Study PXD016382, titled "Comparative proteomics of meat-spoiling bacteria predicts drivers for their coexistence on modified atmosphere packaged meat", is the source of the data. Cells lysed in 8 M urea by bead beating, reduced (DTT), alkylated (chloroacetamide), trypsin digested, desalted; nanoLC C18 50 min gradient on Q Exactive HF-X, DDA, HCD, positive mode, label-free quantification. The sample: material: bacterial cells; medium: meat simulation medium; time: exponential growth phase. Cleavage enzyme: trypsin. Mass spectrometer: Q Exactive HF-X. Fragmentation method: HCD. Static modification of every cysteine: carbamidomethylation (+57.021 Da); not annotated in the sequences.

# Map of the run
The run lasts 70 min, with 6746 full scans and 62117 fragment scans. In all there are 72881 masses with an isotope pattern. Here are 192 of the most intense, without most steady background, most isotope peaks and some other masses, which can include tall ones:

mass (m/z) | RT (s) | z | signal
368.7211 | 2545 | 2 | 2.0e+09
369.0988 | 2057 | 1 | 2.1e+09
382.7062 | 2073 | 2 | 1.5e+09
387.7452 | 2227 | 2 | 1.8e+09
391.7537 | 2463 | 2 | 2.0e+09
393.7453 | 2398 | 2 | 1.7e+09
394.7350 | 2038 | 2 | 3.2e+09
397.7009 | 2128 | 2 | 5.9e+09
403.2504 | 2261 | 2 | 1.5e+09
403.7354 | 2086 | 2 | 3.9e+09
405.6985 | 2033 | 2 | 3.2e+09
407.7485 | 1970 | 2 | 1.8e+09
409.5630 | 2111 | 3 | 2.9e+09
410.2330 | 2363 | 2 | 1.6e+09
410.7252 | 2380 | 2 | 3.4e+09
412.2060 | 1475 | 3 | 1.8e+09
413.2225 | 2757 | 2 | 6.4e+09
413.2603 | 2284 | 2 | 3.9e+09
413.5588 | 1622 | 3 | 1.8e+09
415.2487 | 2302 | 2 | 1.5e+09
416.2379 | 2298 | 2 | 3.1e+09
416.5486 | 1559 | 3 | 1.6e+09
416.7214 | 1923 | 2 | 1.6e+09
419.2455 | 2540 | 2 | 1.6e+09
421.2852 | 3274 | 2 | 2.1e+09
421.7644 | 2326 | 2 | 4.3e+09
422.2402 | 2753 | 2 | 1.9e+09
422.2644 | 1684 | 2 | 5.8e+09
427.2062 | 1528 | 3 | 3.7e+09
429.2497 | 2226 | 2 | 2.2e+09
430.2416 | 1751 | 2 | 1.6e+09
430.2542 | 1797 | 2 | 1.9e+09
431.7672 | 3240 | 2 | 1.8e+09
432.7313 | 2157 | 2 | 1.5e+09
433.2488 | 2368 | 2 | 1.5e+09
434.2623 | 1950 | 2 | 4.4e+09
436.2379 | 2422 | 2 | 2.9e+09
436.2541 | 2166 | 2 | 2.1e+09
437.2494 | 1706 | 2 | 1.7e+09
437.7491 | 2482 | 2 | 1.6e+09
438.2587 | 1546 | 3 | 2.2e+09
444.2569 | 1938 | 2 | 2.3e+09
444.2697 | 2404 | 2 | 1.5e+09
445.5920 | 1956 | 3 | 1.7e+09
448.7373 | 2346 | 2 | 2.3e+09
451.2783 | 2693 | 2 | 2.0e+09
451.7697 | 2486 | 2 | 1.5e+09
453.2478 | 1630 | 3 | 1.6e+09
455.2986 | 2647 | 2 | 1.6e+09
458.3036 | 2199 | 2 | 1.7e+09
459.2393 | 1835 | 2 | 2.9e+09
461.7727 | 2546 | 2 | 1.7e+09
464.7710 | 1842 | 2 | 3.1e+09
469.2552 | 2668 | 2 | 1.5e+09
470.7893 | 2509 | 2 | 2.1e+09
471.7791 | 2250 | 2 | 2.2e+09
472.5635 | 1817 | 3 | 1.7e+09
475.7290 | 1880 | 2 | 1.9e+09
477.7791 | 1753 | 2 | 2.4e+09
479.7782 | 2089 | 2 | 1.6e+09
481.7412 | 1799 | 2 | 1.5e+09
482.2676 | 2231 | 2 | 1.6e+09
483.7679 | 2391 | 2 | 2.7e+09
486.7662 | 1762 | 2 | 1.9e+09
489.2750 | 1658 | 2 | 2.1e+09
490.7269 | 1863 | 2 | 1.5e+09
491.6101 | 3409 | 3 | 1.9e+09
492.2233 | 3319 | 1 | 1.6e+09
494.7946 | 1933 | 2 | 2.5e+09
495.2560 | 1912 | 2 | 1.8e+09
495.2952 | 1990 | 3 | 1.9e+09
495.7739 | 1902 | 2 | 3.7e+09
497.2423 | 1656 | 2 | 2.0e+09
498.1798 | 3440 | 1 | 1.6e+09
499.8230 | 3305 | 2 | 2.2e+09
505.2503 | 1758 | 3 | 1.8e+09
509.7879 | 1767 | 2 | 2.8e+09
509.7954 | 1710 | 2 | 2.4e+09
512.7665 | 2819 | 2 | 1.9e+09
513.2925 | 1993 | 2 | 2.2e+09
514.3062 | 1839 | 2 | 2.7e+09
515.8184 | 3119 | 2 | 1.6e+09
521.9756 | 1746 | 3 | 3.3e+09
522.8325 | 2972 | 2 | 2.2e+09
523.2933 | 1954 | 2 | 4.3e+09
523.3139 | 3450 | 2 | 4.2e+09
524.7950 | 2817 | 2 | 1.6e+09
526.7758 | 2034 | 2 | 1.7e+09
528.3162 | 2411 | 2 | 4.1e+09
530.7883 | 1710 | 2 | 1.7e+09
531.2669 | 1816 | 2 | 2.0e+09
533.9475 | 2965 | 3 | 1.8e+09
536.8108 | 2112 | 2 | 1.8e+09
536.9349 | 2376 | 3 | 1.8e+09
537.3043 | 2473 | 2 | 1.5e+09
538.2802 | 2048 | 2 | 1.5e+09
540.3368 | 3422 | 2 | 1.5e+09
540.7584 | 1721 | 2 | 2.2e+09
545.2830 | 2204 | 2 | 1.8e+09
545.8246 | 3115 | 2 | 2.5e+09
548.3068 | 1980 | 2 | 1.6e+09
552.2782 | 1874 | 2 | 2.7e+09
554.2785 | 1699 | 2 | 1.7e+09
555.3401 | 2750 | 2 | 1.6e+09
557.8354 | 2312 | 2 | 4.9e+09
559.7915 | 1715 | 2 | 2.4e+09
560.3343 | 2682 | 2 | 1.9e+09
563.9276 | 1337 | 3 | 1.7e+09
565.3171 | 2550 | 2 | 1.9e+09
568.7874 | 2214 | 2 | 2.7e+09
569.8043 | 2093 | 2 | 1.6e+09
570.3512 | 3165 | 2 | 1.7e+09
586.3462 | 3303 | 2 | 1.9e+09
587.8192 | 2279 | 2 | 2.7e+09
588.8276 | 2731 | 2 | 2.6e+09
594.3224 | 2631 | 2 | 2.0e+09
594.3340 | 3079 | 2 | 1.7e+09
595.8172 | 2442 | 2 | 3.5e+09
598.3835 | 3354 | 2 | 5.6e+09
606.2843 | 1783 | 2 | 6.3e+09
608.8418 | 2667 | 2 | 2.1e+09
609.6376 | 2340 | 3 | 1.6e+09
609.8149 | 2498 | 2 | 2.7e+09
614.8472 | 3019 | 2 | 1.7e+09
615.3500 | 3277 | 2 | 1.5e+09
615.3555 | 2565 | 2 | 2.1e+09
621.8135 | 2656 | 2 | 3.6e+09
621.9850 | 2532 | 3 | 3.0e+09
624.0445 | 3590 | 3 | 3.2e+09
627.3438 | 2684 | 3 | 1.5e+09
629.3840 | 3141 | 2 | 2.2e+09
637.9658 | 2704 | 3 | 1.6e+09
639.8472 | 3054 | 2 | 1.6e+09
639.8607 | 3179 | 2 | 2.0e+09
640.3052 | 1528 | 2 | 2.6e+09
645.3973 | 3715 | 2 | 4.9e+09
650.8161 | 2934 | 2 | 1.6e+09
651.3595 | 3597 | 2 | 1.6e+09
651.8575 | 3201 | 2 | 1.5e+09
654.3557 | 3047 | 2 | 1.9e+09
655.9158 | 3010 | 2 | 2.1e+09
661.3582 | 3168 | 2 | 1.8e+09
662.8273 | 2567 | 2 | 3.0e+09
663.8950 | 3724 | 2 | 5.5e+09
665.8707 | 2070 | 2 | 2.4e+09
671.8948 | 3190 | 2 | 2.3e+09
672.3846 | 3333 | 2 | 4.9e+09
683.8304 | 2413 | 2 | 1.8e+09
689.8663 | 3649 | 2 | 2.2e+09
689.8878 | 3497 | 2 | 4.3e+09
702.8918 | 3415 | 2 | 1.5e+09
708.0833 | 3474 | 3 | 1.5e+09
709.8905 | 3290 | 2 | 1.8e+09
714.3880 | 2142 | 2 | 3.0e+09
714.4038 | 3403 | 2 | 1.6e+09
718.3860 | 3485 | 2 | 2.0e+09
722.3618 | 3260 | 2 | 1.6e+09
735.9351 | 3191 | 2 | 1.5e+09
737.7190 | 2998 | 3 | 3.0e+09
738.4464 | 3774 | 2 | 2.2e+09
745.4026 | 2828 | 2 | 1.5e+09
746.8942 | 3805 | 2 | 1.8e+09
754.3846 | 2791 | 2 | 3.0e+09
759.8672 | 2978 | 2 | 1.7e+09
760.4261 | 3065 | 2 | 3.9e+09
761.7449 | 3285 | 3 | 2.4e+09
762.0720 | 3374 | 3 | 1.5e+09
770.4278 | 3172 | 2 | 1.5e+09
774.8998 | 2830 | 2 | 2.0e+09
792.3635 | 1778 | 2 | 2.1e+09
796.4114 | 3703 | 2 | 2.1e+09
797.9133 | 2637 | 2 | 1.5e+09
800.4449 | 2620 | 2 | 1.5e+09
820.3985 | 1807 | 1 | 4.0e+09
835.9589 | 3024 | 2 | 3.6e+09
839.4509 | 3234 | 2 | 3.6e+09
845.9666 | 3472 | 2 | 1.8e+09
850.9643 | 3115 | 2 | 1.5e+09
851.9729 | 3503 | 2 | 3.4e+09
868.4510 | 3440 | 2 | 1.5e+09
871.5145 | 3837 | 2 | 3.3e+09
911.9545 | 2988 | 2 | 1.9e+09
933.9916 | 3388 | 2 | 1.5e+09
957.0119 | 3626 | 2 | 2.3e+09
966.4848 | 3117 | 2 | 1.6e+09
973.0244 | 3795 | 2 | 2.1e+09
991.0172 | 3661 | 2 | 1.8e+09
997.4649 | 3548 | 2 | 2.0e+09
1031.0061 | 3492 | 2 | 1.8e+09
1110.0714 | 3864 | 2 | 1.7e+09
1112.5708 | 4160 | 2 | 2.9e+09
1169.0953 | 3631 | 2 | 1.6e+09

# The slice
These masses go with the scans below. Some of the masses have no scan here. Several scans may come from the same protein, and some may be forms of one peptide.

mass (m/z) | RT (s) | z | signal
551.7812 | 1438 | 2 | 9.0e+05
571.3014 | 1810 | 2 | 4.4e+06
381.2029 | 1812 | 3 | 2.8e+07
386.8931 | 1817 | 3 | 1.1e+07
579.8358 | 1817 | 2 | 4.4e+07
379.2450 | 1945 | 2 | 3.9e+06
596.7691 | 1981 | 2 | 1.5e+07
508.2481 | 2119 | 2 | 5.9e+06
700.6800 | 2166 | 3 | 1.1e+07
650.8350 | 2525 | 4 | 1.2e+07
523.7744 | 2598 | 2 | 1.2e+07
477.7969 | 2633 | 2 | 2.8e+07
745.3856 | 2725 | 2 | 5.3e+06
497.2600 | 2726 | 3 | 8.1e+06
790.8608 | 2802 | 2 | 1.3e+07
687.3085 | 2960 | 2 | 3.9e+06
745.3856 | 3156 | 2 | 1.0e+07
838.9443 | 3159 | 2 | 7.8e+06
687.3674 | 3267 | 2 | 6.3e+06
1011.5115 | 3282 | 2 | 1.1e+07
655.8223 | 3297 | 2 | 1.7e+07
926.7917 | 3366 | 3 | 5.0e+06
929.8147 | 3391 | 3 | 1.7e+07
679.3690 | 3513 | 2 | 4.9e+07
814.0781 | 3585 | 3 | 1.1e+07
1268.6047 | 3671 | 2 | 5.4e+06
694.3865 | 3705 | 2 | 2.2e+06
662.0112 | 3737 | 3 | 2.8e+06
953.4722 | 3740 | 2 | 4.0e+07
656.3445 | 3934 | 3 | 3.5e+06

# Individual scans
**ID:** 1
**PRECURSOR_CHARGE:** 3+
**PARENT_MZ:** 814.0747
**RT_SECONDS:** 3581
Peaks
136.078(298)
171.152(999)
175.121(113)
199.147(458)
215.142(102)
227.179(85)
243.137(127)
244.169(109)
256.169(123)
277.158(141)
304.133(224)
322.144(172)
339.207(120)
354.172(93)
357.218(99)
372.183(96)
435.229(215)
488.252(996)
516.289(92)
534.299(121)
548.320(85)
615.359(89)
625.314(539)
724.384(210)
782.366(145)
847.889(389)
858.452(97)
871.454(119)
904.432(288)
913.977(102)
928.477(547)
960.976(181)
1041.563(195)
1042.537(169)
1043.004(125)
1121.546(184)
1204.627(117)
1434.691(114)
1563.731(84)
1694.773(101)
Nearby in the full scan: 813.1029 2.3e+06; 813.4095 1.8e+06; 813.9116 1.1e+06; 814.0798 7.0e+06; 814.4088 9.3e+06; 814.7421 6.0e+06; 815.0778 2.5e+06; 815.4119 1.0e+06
Interpretation: VVGTYLIMEDDYLGFVHPSER
How sure: near certain, 99%
Other candidates: nothing close
Source protein: DNA-binding protein (CKN69_10545, A0A7Z8CXD5)
Peak labels: {"immonium Y": 136.078, "a2": 171.152, "y1": 175.121, "b2": 199.147, "int(LI)": 227.179, "b3": 256.169, "int(YL)": 277.158, "int(GTY-H2O)": 304.133, "int(GTY)": 322.144, "b4-H2O": 339.207, "b4": 357.218, "int(GTYL)": 435.229, "y4": 488.252, "b6-H2O": 615.359, "y5": 625.314, "y6": 724.384, "y13^2": 782.366, "y14^2": 847.889, "y7": 871.454, "y15^2": 904.432, "y8": 928.477, "y16^2": 960.976, "y9": 1041.563, "y19^2": 1121.546, "y10": 1204.627, "y12": 1434.691, "y13": 1563.731, "y14": 1694.773}

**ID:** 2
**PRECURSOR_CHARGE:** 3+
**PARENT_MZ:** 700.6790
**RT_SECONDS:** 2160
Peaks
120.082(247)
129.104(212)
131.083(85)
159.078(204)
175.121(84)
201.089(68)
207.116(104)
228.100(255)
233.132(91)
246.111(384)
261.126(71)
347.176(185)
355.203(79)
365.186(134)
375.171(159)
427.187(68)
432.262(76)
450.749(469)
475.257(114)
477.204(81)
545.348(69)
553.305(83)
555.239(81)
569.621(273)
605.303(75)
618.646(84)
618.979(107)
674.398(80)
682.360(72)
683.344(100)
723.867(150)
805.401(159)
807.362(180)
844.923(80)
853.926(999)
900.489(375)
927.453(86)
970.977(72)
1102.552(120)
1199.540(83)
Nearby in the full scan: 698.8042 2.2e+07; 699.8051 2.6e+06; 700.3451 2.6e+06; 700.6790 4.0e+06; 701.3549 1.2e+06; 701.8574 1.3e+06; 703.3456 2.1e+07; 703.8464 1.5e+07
Interpretation: TGSFPYTDKSDPEEIKER isolated at M+1
How sure: near certain, 99%
Other candidates: nothing close
Source protein: DNA-binding protein (CKN69_10545, A0A7Z8CXD5)
Peak labels: {"immonium F": 120.082, "a2": 131.083, "b2": 159.078, "y1": 175.121, "b3-H2O": 228.100, "int(PY-CO)": 233.132, "b3": 246.111, "int(PY)": 261.126, "b4-H2O": 375.171, "y3": 432.262, "y7^2": 450.749, "int(PYTD)": 477.204, "y4": 545.348, "int(PYTDK)": 605.303, "y15^3": 618.646, "y15^3 M+1": 618.979, "y5": 674.398, "y12^2": 723.867, "y13^2": 805.401, "y14-H2O^2": 844.923, "y14^2": 853.926, "y7": 900.489, "y15^2": 927.453, "y16^2": 970.977, "y9": 1102.552, "b11": 1199.540}

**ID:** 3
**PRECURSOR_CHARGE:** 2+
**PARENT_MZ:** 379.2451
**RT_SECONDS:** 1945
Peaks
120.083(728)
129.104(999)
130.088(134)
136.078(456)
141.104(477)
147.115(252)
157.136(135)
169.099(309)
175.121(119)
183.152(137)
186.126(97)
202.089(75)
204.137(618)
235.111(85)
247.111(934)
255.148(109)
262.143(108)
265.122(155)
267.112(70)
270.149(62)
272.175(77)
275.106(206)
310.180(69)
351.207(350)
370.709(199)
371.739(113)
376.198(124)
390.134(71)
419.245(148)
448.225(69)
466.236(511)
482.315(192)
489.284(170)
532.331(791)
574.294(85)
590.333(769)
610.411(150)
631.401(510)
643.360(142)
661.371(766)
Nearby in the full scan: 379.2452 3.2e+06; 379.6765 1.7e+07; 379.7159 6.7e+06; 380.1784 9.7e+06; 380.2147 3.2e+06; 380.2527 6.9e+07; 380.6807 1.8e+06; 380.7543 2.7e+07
Interpretation: unknown

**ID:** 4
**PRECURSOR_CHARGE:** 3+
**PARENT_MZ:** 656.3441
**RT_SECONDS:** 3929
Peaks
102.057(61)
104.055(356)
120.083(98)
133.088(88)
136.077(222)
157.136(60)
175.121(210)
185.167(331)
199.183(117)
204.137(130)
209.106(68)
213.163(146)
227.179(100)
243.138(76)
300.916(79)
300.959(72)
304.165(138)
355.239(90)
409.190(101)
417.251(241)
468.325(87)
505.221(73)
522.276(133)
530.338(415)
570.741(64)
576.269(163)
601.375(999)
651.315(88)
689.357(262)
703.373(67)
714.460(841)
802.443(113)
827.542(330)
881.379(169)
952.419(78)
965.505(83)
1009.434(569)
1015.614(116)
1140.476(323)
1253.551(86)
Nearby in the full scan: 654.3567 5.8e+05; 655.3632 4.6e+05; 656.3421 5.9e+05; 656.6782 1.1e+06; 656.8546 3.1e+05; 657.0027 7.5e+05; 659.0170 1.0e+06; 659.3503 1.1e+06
Interpretation: AHEAIEDDAGMLLAILER
How sure: near certain, 99%
Other candidates: nothing close
Source protein: DNA-binding protein (CKN69_10545, A0A7Z8CXD5)
Peak labels: {"immonium E": 102.057, "immonium M": 104.055, "y1": 175.121, "int(LL-CO)": 199.183, "b2": 209.106, "int(LL)": 227.179, "int(IE)": 243.138, "y2": 304.165, "b4": 409.190, "y3": 417.251, "b10^2": 505.221, "b5": 522.276, "y4": 530.338, "b11^2": 570.741, "y5": 601.375, "b6": 651.315, "y6": 714.460, "y7": 827.542, "b8": 881.379, "b9": 952.419, "b10": 1009.434, "y9": 1015.614, "b11": 1140.476, "b12": 1253.551}

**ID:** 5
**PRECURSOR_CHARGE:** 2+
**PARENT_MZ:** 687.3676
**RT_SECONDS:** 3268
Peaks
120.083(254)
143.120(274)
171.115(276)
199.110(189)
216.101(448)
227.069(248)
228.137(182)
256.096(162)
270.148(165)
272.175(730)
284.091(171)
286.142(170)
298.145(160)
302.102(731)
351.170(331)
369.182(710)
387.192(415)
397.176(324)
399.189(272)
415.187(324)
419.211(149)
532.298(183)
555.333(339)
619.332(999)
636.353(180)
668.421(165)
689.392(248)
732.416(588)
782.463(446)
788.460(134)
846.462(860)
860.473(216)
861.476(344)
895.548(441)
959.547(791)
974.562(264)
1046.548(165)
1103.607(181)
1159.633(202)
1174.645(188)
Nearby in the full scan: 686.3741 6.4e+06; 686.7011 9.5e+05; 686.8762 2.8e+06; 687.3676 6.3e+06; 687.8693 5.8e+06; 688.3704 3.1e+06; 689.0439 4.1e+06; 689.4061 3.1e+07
Interpretation: EDGILNISLM(ox)PR
How sure: near certain, 99%
Other candidates: nothing close
Source protein: DNA-binding protein (CKN69_10545, A0A7Z8CXD5)
Peak labels: {"int(GI-CO)": 143.120, "int(GI)": 171.115, "b2-H2O": 227.069, "int(LN)": 228.137, "y2": 272.175, "b3-H2O": 284.091, "int(DGI)": 286.142, "b3": 302.102, "a4": 387.192, "b4-H2O": 397.176, "b4": 415.187, "y3": 419.211, "y4": 532.298, "y5-CH4SO": 555.333, "y5": 619.332, "y6-CH4SO": 668.421, "y6": 732.416, "y7-CH4SO": 782.463, "y7": 846.462, "y8-CH4SO": 895.548, "y8": 959.547}

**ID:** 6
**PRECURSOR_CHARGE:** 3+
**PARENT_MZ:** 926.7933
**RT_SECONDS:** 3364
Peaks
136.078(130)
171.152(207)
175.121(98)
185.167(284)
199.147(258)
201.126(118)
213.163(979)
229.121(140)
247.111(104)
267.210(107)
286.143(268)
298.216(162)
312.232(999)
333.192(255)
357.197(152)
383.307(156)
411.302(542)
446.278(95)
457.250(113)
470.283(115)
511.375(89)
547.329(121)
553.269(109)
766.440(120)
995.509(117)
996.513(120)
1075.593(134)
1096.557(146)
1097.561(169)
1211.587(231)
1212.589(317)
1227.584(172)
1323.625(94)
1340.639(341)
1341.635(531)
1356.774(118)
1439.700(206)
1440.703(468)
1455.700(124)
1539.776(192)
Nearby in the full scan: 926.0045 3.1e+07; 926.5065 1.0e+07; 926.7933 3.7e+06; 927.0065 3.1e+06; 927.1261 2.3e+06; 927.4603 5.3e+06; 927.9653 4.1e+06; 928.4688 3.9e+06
Interpretation: unassigned

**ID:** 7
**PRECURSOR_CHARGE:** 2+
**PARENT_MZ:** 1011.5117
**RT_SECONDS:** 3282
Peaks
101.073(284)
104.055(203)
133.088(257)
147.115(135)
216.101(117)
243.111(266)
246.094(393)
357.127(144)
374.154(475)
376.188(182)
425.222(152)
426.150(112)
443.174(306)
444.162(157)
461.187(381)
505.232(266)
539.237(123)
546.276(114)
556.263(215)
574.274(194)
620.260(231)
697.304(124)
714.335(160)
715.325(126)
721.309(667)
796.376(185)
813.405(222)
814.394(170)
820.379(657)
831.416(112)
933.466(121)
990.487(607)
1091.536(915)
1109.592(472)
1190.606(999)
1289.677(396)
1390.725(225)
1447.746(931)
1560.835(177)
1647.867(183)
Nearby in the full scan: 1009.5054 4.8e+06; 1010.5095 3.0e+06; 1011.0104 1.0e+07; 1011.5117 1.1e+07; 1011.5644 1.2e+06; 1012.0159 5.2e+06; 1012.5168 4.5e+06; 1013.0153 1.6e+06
Interpretation: MNQSLGTVVTGIVTDENDK isolated at M+1
How sure: near certain, 99%
Other candidates: nothing close
Source protein: DNA-binding protein (CKN69_10545, A0A7Z8CXD5)
Peak labels: {"immonium Q": 101.073, "immonium M": 104.055, "y1": 147.115, "int(QS)": 216.101, "int(NQ)": 243.111, "b2": 246.094, "b3-NH3": 357.127, "b3": 374.154, "y3": 376.188, "b4-H2O": 443.174, "b4-NH3": 444.162, "b4": 461.187, "y4": 505.232, "y10^2": 546.276, "b5-H2O": 556.263, "b5": 574.274, "y5": 620.260, "b7-H2O": 714.335, "b7-NH3": 715.325, "y6": 721.309, "b8-H2O": 813.405, "b8-NH3": 814.394, "y7": 820.379, "b8": 831.416, "y8": 933.466, "y9": 990.487, "y10": 1091.536, "y11": 1190.606, "y12": 1289.677, "y13": 1390.725, "y14": 1447.746, "y15": 1560.835, "y16": 1647.867}

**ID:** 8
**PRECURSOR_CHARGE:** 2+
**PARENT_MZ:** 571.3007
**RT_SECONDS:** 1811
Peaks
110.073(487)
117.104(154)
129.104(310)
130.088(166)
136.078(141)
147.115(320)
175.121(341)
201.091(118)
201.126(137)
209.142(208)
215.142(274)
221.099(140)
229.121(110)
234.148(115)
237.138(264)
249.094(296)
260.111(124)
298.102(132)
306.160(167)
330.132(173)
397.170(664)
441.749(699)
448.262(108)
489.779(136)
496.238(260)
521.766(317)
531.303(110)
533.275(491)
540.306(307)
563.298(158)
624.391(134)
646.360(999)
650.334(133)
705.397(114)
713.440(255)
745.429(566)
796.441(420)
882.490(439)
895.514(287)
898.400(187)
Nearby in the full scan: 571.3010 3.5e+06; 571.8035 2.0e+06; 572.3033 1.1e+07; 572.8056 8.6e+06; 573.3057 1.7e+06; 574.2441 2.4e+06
Interpretation: VCHVIGVSDR
How sure: near certain, 99%
Other candidates: nothing close
Source protein: Transcriptional regulator MraZ (mraZ, A0AAW8RAE2)
Peak labels: {"immonium H": 110.073, "y1": 175.121, "int(HV-CO)": 209.142, "int(HV)": 237.138, "b2": 260.111, "int(CH)": 298.102, "b3": 397.170, "y8^2": 441.749, "b4": 496.238, "y9^2": 521.766, "y5": 533.275, "y6": 646.360, "y7": 745.429, "y8": 882.490}

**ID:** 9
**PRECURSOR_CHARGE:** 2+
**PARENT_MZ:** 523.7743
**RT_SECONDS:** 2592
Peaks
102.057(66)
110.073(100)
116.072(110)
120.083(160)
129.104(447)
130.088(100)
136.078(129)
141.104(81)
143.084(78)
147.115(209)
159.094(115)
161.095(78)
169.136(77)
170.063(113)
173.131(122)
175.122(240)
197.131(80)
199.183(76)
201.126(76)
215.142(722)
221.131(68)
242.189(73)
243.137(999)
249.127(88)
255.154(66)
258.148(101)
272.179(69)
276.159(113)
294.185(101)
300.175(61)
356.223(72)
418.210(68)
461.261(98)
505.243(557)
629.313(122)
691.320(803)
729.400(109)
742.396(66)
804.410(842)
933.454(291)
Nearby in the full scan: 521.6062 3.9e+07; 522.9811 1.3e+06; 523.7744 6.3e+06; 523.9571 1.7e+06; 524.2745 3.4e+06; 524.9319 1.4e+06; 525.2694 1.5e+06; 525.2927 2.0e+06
Interpretation: IEIWSQDR
How sure: near certain, 99%
Other candidates: nothing close
Source protein: Transcriptional regulator MraZ (mraZ, A0AAW8RAE2)
Peak labels: {"immonium E": 102.057, "immonium W": 159.094, "y1": 175.122, "a2": 215.142, "b2": 243.137, "int(IW-CO)": 272.179, "int(IW)": 300.175, "b3": 356.223, "y3": 418.210, "y4": 505.243, "y5": 691.320, "y6": 804.410, "y7": 933.454}

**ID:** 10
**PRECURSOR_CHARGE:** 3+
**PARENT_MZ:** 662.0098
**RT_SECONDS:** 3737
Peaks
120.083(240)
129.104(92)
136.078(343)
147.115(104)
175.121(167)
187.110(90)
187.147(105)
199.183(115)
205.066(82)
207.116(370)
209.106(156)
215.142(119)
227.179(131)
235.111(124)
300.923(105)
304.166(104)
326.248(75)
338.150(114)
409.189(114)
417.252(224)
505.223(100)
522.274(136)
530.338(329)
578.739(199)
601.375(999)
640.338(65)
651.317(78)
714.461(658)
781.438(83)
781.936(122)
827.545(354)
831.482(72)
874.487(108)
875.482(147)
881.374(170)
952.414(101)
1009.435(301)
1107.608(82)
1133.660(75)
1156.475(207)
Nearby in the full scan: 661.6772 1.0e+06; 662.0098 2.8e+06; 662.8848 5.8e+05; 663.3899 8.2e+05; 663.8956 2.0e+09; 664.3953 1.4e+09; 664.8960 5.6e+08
Interpretation: AHEAIEDDAGM(ox)LLAILER isolated at M+1
How sure: near certain, 99%
Other candidates: nothing close
Source protein: DNA-binding protein (CKN69_10545, A0A7Z8CXD5)
Peak labels: {"y1": 175.121, "int(LL-CO)": 199.183, "int(GM(ox))": 205.066, "b2": 209.106, "int(LL)": 227.179, "y2": 304.166, "b3": 338.150, "b4": 409.189, "y3": 417.252, "b10^2": 505.223, "b5": 522.274, "y4": 530.338, "b11^2": 578.739, "y5": 601.375, "prec-CH4SO^3": 640.338, "b6": 651.317, "y6": 714.461, "y7": 827.545, "b8": 881.374, "b9": 952.414, "b10": 1009.435, "b11": 1156.475}

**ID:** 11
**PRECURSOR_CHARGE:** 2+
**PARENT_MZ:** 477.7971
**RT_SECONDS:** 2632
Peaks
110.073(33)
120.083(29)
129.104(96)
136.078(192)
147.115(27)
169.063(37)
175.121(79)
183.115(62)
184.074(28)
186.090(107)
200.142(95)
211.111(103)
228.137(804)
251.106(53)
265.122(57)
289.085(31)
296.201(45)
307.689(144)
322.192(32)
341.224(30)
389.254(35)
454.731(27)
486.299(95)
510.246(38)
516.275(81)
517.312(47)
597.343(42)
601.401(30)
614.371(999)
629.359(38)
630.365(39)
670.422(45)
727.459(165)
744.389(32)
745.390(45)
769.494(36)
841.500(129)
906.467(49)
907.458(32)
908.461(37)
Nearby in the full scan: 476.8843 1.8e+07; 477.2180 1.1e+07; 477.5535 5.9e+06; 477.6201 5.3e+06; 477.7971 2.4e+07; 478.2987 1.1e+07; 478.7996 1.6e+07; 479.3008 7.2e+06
Interpretation: INIPQTLR
How sure: near certain, 99%
Other candidates: nothing close
Source protein: Transcriptional regulator MraZ (mraZ, A0AAW8RAE2)
Peak labels: {"y1": 175.121, "a2": 200.142, "b2-NH3": 211.111, "b2": 228.137, "y5^2": 307.689, "b3": 341.224, "y3": 389.254, "y4": 517.312, "y5-NH3": 597.343, "y5": 614.371, "y6": 727.459, "y7": 841.500}
Likely interfering peptide: NDYEYDLGHFR, 3+, precursor 476.89. Ions: y2 322.192, y4 516.275, y5 629.359, y6 744.389, y7 907.458

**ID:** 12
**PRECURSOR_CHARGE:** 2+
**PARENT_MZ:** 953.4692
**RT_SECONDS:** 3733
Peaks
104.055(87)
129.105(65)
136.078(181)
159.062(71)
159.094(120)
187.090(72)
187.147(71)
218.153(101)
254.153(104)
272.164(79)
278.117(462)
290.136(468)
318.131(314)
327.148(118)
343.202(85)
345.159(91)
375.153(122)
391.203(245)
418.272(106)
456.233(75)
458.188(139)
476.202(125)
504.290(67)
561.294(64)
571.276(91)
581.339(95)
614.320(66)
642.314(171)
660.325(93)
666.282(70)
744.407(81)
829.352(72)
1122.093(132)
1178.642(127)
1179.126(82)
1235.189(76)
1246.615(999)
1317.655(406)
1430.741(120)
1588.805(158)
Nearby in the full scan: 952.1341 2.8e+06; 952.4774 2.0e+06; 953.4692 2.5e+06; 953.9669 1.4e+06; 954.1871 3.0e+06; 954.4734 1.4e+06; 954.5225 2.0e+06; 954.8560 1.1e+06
Interpretation: MWGTLAPEEFYYSIAK
How sure: near certain, 99%
Other candidates: nothing close
Source protein: DNA-binding protein (CKN69_10545, A0A7Z8CXD5)
Peak labels: {"immonium M": 104.055, "y1-H2O": 129.105, "immonium Y": 136.078, "immonium W": 159.094, "y2": 218.153, "int(GTL-H2O)": 254.153, "int(GTL)": 272.164, "a2": 290.136, "b2": 318.131, "int(WGT-H2O)": 327.148, "int(GTLA)": 343.202, "int(WGT)": 345.159, "b3": 375.153, "y4": 418.272, "b4-H2O": 458.188, "b4": 476.202, "b5-H2O": 571.276, "y5": 581.339, "b6-H2O": 642.314, "b6": 660.325, "int(PEEFY)": 666.282, "y6": 744.407, "int(PEEFYY)": 829.352, "y10": 1246.615, "y11": 1317.655, "y12": 1430.741, "y14": 1588.805}

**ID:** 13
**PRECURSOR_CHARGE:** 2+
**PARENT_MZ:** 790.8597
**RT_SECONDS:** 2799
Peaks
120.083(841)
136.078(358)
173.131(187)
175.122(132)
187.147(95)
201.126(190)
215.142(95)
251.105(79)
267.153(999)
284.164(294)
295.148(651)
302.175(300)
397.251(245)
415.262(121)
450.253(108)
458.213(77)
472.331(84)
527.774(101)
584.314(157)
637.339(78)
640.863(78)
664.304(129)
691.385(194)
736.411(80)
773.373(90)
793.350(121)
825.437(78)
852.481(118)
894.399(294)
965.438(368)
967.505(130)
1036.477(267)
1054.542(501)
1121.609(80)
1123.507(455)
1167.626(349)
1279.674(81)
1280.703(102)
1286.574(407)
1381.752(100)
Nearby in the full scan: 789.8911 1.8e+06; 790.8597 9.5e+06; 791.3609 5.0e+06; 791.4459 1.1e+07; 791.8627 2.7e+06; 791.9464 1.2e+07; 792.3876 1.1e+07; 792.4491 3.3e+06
Interpretation: FFYSAATECELDK
How sure: near certain, 99%
Other candidates: nothing close
Source protein: Transcriptional regulator MraZ (mraZ, A0AAW8RAE2)
Peak labels: {"immonium F": 120.083, "immonium Y": 136.078, "int(YS)": 251.105, "a2": 267.153, "b2": 295.148, "b3": 458.213, "y5": 664.304, "y6": 793.350, "y7": 894.399, "y8": 965.438, "y9": 1036.477, "y10": 1123.507, "y11": 1286.574}
Likely interfering peptide: SITIISDQHDLIAR, 2+, precursor 791.44. Ions: y1 175.122, b2 201.126, b3 302.175, b4 415.262, y4 472.331, y7 852.481, y8 967.505, y9 1054.542, y10 1167.626

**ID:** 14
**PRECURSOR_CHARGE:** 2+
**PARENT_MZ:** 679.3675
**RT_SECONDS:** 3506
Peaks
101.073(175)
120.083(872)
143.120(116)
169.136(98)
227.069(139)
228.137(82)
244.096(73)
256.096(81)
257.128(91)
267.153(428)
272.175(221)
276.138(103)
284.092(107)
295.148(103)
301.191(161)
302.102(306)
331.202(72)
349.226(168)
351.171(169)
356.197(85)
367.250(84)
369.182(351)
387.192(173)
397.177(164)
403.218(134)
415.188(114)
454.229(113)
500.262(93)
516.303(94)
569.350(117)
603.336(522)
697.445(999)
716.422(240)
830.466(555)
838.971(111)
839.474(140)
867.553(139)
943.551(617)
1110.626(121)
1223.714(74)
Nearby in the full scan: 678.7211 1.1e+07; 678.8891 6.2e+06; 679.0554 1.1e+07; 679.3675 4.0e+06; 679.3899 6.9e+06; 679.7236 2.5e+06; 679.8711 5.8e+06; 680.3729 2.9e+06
Relative to scan 5, this peptide measures about 16.00 Da lighter. Recurring here: scan 5's b3, b4 and y2. Moved by the same mass: scan 5's y3 to 403.218, y4 to 516.303, y5 to 603.336, y6 to 716.422, y7 to 830.466.
Interpretation: EDGILNISLMPR
How sure: near certain, 99%
Other candidates: nothing close
Source protein: DNA-binding protein (CKN69_10545, A0A7Z8CXD5)
Peak labels: {"b2-H2O": 227.069, "y2": 272.175, "b3-H2O": 284.092, "b3": 302.102, "a4": 387.192, "b4-H2O": 397.177, "y3": 403.218, "b4": 415.188, "y4": 516.303, "y5": 603.336, "y6": 716.422, "y7": 830.466, "y8": 943.551}

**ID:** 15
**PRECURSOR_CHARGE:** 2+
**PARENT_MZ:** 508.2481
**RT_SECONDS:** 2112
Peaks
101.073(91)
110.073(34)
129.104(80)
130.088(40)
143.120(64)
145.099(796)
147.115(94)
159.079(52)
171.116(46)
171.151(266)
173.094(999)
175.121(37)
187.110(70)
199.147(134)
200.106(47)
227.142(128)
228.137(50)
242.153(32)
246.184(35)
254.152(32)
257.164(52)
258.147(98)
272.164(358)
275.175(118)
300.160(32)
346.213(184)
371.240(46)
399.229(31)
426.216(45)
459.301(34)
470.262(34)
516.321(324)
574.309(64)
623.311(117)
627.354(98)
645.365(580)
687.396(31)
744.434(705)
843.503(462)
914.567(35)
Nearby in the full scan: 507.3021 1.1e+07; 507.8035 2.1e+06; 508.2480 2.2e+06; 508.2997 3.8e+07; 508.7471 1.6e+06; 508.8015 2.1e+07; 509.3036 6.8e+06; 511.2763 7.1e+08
Interpretation: TGSFPYTDK
How sure: very likely, 90%
Other candidates: nothing close
Source protein: DNA-binding protein (CKN69_10545, A0A7Z8CXD5)
Peak labels: {"y1-NH3": 130.088, "y1": 147.115, "b2": 159.079, "y5": 623.311}

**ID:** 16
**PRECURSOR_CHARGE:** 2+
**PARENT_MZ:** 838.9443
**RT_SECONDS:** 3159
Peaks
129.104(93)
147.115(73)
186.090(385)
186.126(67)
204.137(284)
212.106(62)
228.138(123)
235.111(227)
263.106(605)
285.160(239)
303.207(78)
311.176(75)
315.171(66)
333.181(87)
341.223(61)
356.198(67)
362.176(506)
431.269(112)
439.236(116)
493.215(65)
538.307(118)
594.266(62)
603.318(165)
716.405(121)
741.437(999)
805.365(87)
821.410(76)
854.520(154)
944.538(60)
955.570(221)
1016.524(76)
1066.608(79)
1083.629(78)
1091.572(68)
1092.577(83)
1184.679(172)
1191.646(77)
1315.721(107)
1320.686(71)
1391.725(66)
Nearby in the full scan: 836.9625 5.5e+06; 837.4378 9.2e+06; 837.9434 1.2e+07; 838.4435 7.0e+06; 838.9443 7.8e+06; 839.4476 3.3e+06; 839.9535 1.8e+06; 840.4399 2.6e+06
Interpretation: DFVMTQTIPNVQVGK
How sure: very likely, 90%
Other candidates: nothing close
Source protein: DNA-binding protein (CKN69_10545, A0A7Z8CXD5)
Peak labels: {"y1-H2O": 129.104, "y1": 147.115, "y2-H2O": 186.126, "y2": 204.137, "int(PN)": 212.106, "int(VQ)": 228.138, "a2": 235.111, "b2": 263.106, "y3": 303.207, "int(PNV)": 311.176, "b3": 362.176, "y4": 431.269, "int(PNVQ)": 439.236, "b4": 493.215, "int(PNVQV)": 538.307, "b5": 594.266, "y7": 741.437, "b7-H2O": 805.365, "y8": 854.520, "y9": 955.570, "y10-NH3": 1066.608, "y10": 1083.629, "y11": 1184.679, "y12": 1315.721}
Likely interfering peptide: ANVAEVM(ox)NIIGNVEGK, 2+, precursor 837.44. Ions: b2 186.090, b3 285.160, y3 333.181, b4 356.198, y6 603.318, y7 716.405

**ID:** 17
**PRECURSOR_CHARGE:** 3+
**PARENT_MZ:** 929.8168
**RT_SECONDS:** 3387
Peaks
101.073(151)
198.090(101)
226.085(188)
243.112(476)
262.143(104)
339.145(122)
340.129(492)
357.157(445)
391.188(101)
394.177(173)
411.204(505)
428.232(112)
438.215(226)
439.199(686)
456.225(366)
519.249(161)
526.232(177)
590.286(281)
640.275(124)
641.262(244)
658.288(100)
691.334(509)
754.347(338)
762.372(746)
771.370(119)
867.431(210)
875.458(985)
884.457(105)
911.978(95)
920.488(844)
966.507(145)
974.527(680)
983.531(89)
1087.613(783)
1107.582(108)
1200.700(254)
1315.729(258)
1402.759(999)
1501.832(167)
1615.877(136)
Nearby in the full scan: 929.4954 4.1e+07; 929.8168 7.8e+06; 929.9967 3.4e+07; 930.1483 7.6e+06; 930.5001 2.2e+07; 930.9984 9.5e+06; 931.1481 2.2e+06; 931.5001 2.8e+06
Interpretation: MNQSLGTVVTGIVTDENDKSYFIQK
How sure: toss-up, 60%
Other candidates: nothing close
Source protein: DNA-binding protein (CKN69_10545, A0A7Z8CXD5), if the peptide is right
Peak labels: {"y20^2": 1107.582}

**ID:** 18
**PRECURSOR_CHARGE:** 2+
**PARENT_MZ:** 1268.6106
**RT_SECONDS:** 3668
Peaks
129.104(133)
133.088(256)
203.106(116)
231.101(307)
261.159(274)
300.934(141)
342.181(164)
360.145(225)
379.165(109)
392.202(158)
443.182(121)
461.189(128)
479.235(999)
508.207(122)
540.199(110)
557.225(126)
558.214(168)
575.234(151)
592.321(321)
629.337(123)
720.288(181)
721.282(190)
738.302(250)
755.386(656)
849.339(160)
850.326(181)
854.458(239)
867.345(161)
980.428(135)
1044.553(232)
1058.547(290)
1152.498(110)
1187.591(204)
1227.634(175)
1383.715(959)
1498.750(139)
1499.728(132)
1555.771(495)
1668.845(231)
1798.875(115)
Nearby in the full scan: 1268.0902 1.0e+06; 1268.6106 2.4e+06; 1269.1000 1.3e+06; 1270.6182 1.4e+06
Interpretation: TEETNYELGDPVEGFVYISMNK isolated at M+1
How sure: near certain, 99%
Other candidates: nothing close
Source protein: DNA-binding protein (CKN69_10545, A0A7Z8CXD5)
Peak labels: {"y1-H2O": 129.104, "a2": 203.106, "b2": 231.101, "y2": 261.159, "b3": 360.145, "int(TNY)": 379.165, "y3": 392.202, "b4-H2O": 443.182, "b4": 461.189, "y4": 479.235, "int(ETNY)": 508.207, "b5-H2O": 557.225, "b5-NH3": 558.214, "b5": 575.234, "y5": 592.321, "int(PVEGFV)": 629.337, "b6-H2O": 720.288, "b6-NH3": 721.282, "b6": 738.302, "y6": 755.386, "b7-H2O": 849.339, "b7-NH3": 850.326, "y7": 854.458, "b7": 867.345, "b8": 980.428, "y9": 1058.547, "b10": 1152.498, "y10": 1187.591, "y12": 1383.715, "y13": 1498.750, "y14": 1555.771, "y15": 1668.845}

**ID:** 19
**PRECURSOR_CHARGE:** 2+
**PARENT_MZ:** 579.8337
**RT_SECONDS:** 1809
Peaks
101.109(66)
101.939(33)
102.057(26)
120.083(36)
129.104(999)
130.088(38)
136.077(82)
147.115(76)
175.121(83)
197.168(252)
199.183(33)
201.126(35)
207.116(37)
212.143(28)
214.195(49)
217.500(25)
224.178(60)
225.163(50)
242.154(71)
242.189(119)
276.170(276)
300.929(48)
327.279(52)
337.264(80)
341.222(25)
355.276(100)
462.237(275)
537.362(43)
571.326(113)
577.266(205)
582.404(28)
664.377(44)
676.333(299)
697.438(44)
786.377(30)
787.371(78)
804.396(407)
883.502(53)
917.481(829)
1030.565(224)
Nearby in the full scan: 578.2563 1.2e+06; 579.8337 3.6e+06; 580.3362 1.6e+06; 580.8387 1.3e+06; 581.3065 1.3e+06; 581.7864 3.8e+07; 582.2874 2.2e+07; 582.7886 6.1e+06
Interpretation: KIIQVDGETR
How sure: near certain, 99%
Other candidates: nothing close
Source protein: DNA-binding protein (CKN69_10545, A0A7Z8CXD5)
Peak labels: {"a1": 101.109, "immonium E": 102.057, "y1": 175.121, "a2": 214.195, "b2-H2O": 224.178, "b2-NH3": 225.163, "int(IQ)": 242.154, "b2": 242.189, "y2": 276.170, "a3": 327.279, "b3-H2O": 337.264, "int(IQV)": 341.222, "b3": 355.276, "y4": 462.237, "prec-NH3^2": 571.326, "y5": 577.266, "b5": 582.404, "y6": 676.333, "b6": 697.438, "y7-H2O": 786.377, "y7-NH3": 787.371, "y7": 804.396, "b8": 883.502, "y8": 917.481, "y9": 1030.565}

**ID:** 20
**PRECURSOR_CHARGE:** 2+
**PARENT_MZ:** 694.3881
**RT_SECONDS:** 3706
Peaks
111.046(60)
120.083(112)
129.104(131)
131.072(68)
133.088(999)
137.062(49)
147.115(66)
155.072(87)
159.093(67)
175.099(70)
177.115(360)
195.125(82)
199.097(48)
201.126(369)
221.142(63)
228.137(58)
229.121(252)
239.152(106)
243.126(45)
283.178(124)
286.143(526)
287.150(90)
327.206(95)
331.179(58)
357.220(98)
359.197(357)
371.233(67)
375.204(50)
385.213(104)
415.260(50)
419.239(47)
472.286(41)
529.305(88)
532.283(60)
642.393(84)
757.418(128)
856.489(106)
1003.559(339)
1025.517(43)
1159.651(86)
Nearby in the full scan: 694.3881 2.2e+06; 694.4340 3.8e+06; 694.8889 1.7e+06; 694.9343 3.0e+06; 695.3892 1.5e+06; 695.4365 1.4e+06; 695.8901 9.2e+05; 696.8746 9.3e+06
Interpretation: DLGVFVDIGLPDK
How sure: near certain, 99%
Other candidates: nothing close
Source protein: DNA-binding protein (CKN69_10545, A0A7Z8CXD5)
Peak labels: {"immonium F": 120.083, "y1-H2O": 129.104, "y1": 147.115, "a2": 201.126, "b2": 229.121, "b3": 286.143, "a4": 357.220, "y3": 359.197, "b4": 385.213, "y4": 472.286, "y5": 529.305, "b5": 532.283, "y6": 642.393, "y7": 757.418, "y8": 856.489, "y9": 1003.559, "y11": 1159.651}

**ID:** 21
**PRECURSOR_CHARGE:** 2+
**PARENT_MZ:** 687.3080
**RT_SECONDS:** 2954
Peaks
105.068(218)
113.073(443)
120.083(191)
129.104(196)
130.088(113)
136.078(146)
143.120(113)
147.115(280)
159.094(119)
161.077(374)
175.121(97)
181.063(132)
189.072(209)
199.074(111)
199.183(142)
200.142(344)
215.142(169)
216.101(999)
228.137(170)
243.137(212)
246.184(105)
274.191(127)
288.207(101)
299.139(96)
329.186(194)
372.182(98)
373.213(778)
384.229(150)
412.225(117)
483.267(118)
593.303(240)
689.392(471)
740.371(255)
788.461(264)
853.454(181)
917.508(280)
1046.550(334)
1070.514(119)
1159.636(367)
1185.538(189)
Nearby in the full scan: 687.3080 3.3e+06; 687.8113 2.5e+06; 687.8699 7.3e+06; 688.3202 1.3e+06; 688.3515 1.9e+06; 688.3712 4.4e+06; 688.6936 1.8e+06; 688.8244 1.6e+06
Interpretation: GMDGCLFGYPEK
How sure: near certain, 99%
Other candidates: nothing close
Source protein: Transcriptional regulator MraZ (mraZ, A0AAW8RAE2)
Peak labels: {"immonium F": 120.083, "y1-H2O": 129.104, "y1-NH3": 130.088, "immonium Y": 136.078, "y1": 147.115, "a2": 161.077, "b2": 189.072, "y3": 373.213, "y5": 593.303, "y6": 740.371, "y7": 853.454, "y9": 1070.514, "y10": 1185.538}

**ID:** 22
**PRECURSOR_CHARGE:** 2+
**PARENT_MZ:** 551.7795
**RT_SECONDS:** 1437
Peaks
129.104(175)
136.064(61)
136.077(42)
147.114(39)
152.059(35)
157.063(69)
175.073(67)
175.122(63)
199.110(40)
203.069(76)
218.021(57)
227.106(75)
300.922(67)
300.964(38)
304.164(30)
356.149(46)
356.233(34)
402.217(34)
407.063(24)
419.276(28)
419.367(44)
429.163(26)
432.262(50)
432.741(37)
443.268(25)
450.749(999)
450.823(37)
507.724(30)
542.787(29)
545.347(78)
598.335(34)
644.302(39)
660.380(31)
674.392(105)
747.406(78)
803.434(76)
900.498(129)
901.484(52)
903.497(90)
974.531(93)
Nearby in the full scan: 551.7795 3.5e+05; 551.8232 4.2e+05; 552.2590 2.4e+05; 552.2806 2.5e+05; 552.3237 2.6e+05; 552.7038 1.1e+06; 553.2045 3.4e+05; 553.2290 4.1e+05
Interpretation: SDPEEIKER
How sure: near certain, 99%
Other candidates: nothing close
Source protein: DNA-binding protein (CKN69_10545, A0A7Z8CXD5)
Peak labels: {"a2": 175.073, "y1": 175.122, "int(PE-CO)": 199.110, "b2": 203.069, "int(PE)": 227.106, "y2": 304.164, "int(PEE)": 356.149, "y6^2": 402.217, "b4": 429.163, "y3": 432.262, "y7^2": 450.749, "y4": 545.347, "y5": 674.392, "y6": 803.434, "y7": 900.498}

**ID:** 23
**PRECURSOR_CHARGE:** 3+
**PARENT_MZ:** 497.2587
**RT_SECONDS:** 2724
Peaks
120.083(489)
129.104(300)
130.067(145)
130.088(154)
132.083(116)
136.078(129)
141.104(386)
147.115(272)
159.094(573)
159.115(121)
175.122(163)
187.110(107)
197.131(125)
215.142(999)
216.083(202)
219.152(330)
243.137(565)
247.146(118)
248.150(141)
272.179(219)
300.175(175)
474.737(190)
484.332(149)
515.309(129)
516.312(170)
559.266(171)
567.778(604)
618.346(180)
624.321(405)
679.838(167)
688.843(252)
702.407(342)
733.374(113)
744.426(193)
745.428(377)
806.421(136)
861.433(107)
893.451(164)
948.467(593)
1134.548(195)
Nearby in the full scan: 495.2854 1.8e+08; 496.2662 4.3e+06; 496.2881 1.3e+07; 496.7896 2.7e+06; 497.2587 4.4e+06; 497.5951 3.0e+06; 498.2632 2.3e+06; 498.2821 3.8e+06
Compared with scan 9, this peptide measures about 443.22 Da heavier. Shared peaks include scan 9's b2. Moved by the same mass: scan 9's y1 to 618.346 (y4 here), y3 to 861.433 (y6 here), y4 to 948.467 (y7 here), y5 to 1134.548 (y8 here).
Interpretation: IEIWSQDRWEK
How sure: near certain, 99%
Other candidates: nothing close
Source protein: Transcriptional regulator MraZ (mraZ, A0AAW8RAE2)
Peak labels: {"y1-H2O": 129.104, "y1-NH3": 130.088, "y1": 147.115, "immonium W": 159.094, "a2": 215.142, "b2": 243.137, "int(IW-CO)": 272.179, "int(IW)": 300.175, "y7^2": 474.737, "y8-NH3^2": 559.266, "y8^2": 567.778, "y4": 618.346, "y9^2": 624.321, "y10-H2O^2": 679.838, "y10^2": 688.843, "y5": 733.374, "y6": 861.433, "y7": 948.467, "y8": 1134.548}

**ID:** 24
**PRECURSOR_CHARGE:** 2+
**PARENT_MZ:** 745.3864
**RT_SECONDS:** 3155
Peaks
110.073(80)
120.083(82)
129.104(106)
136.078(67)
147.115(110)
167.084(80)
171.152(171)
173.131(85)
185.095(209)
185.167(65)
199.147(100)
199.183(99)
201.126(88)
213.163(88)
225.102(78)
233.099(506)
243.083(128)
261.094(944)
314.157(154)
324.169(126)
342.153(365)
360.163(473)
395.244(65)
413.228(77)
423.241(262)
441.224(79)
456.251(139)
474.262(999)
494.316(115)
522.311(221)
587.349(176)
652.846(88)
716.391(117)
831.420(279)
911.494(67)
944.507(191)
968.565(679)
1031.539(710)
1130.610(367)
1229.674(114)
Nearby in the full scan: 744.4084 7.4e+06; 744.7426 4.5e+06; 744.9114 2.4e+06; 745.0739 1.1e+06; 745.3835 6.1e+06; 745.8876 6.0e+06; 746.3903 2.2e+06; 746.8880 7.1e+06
Interpretation: EMVVSLDELPTEK
How sure: near certain, 99%
Other candidates: nothing close
Source protein: DNA-binding protein (CKN69_10545, A0A7Z8CXD5)
Peak labels: {"y1-H2O": 129.104, "y1": 147.115, "int(VV-CO)": 171.152, "int(SL-CO)": 173.131, "int(VV)": 199.147, "int(SL)": 201.126, "a2": 233.099, "b2-H2O": 243.083, "b2": 261.094, "b3-H2O": 342.153, "b3": 360.163, "b4-H2O": 441.224, "y4-H2O": 456.251, "y4": 474.262, "y5": 587.349, "y6": 716.391, "y7": 831.420, "y8": 944.507, "y9": 1031.539, "y10": 1130.610, "y11": 1229.674}

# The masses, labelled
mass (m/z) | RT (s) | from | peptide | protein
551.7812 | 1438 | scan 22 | SDPEEIKER | DNA-binding protein (A0A7Z8CXD5)
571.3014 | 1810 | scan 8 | VCHVIGVSDR | mraZ
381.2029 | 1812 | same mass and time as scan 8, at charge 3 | VCHVIGVSDR | mraZ
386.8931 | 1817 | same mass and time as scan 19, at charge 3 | KIIQVDGETR | DNA-binding protein (A0A7Z8CXD5)
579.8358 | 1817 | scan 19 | KIIQVDGETR | DNA-binding protein (A0A7Z8CXD5)
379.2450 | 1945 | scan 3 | unassigned | -
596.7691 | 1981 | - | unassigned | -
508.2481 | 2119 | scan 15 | TGSFPYTDK | DNA-binding protein (A0A7Z8CXD5)
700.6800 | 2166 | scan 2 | TGSFPYTDKSDPEEIKER isolated at M+1 | DNA-binding protein (A0A7Z8CXD5)
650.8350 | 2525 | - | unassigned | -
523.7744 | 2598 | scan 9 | IEIWSQDR | mraZ
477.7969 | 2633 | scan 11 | INIPQTLR | mraZ
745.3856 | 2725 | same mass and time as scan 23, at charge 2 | IEIWSQDRWEK | mraZ
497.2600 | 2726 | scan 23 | IEIWSQDRWEK | mraZ
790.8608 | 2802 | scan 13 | FFYSAATECELDK | mraZ
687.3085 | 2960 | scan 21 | GMDGCLFGYPEK | mraZ
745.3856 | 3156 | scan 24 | EMVVSLDELPTEK | DNA-binding protein (A0A7Z8CXD5)
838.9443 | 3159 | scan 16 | DFVMTQTIPNVQVGK | DNA-binding protein (A0A7Z8CXD5)
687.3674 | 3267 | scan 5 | EDGILNISLM(ox)PR | DNA-binding protein (A0A7Z8CXD5)
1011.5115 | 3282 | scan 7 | MNQSLGTVVTGIVTDENDK isolated at M+1 | DNA-binding protein (A0A7Z8CXD5)
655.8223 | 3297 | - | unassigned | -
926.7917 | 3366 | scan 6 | unassigned | -
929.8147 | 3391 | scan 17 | MNQSLGTVVTGIVTDENDKSYFIQK (uncertain) | DNA-binding protein (A0A7Z8CXD5), if the peptide is right
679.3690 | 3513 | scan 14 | EDGILNISLMPR | DNA-binding protein (A0A7Z8CXD5)
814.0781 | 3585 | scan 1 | VVGTYLIMEDDYLGFVHPSER | DNA-binding protein (A0A7Z8CXD5)
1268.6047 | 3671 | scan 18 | TEETNYELGDPVEGFVYISMNK isolated at M+1 | DNA-binding protein (A0A7Z8CXD5)
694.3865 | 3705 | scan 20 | DLGVFVDIGLPDK | DNA-binding protein (A0A7Z8CXD5)
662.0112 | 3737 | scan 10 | AHEAIEDDAGM(ox)LLAILER isolated at M+1 | DNA-binding protein (A0A7Z8CXD5)
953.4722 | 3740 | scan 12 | MWGTLAPEEFYYSIAK | DNA-binding protein (A0A7Z8CXD5)
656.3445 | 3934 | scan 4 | AHEAIEDDAGMLLAILER | DNA-binding protein (A0A7Z8CXD5)

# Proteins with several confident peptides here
- Scans 1, 2, 4, 5, 7, 10, 12, 14, 15, 16, 18, 19, 20, 22 and 24: 13 peptides of DNA-binding protein (CKN69_10545, A0A7Z8CXD5). These scans cover residues 1-19, 35-71, 83-108, 130-145, 167-187, 206-235, 238-255 and 275-284 of its 295 residues. Scan 17 may belong here too.
- Scans 8, 9, 11, 13, 21 and 23: 6 peptides of Transcriptional regulator MraZ (mraZ, A0AAW8RAE2). These scans cover residues 35-46, 71-83, 87-94 and 102-122 of its 143 residues.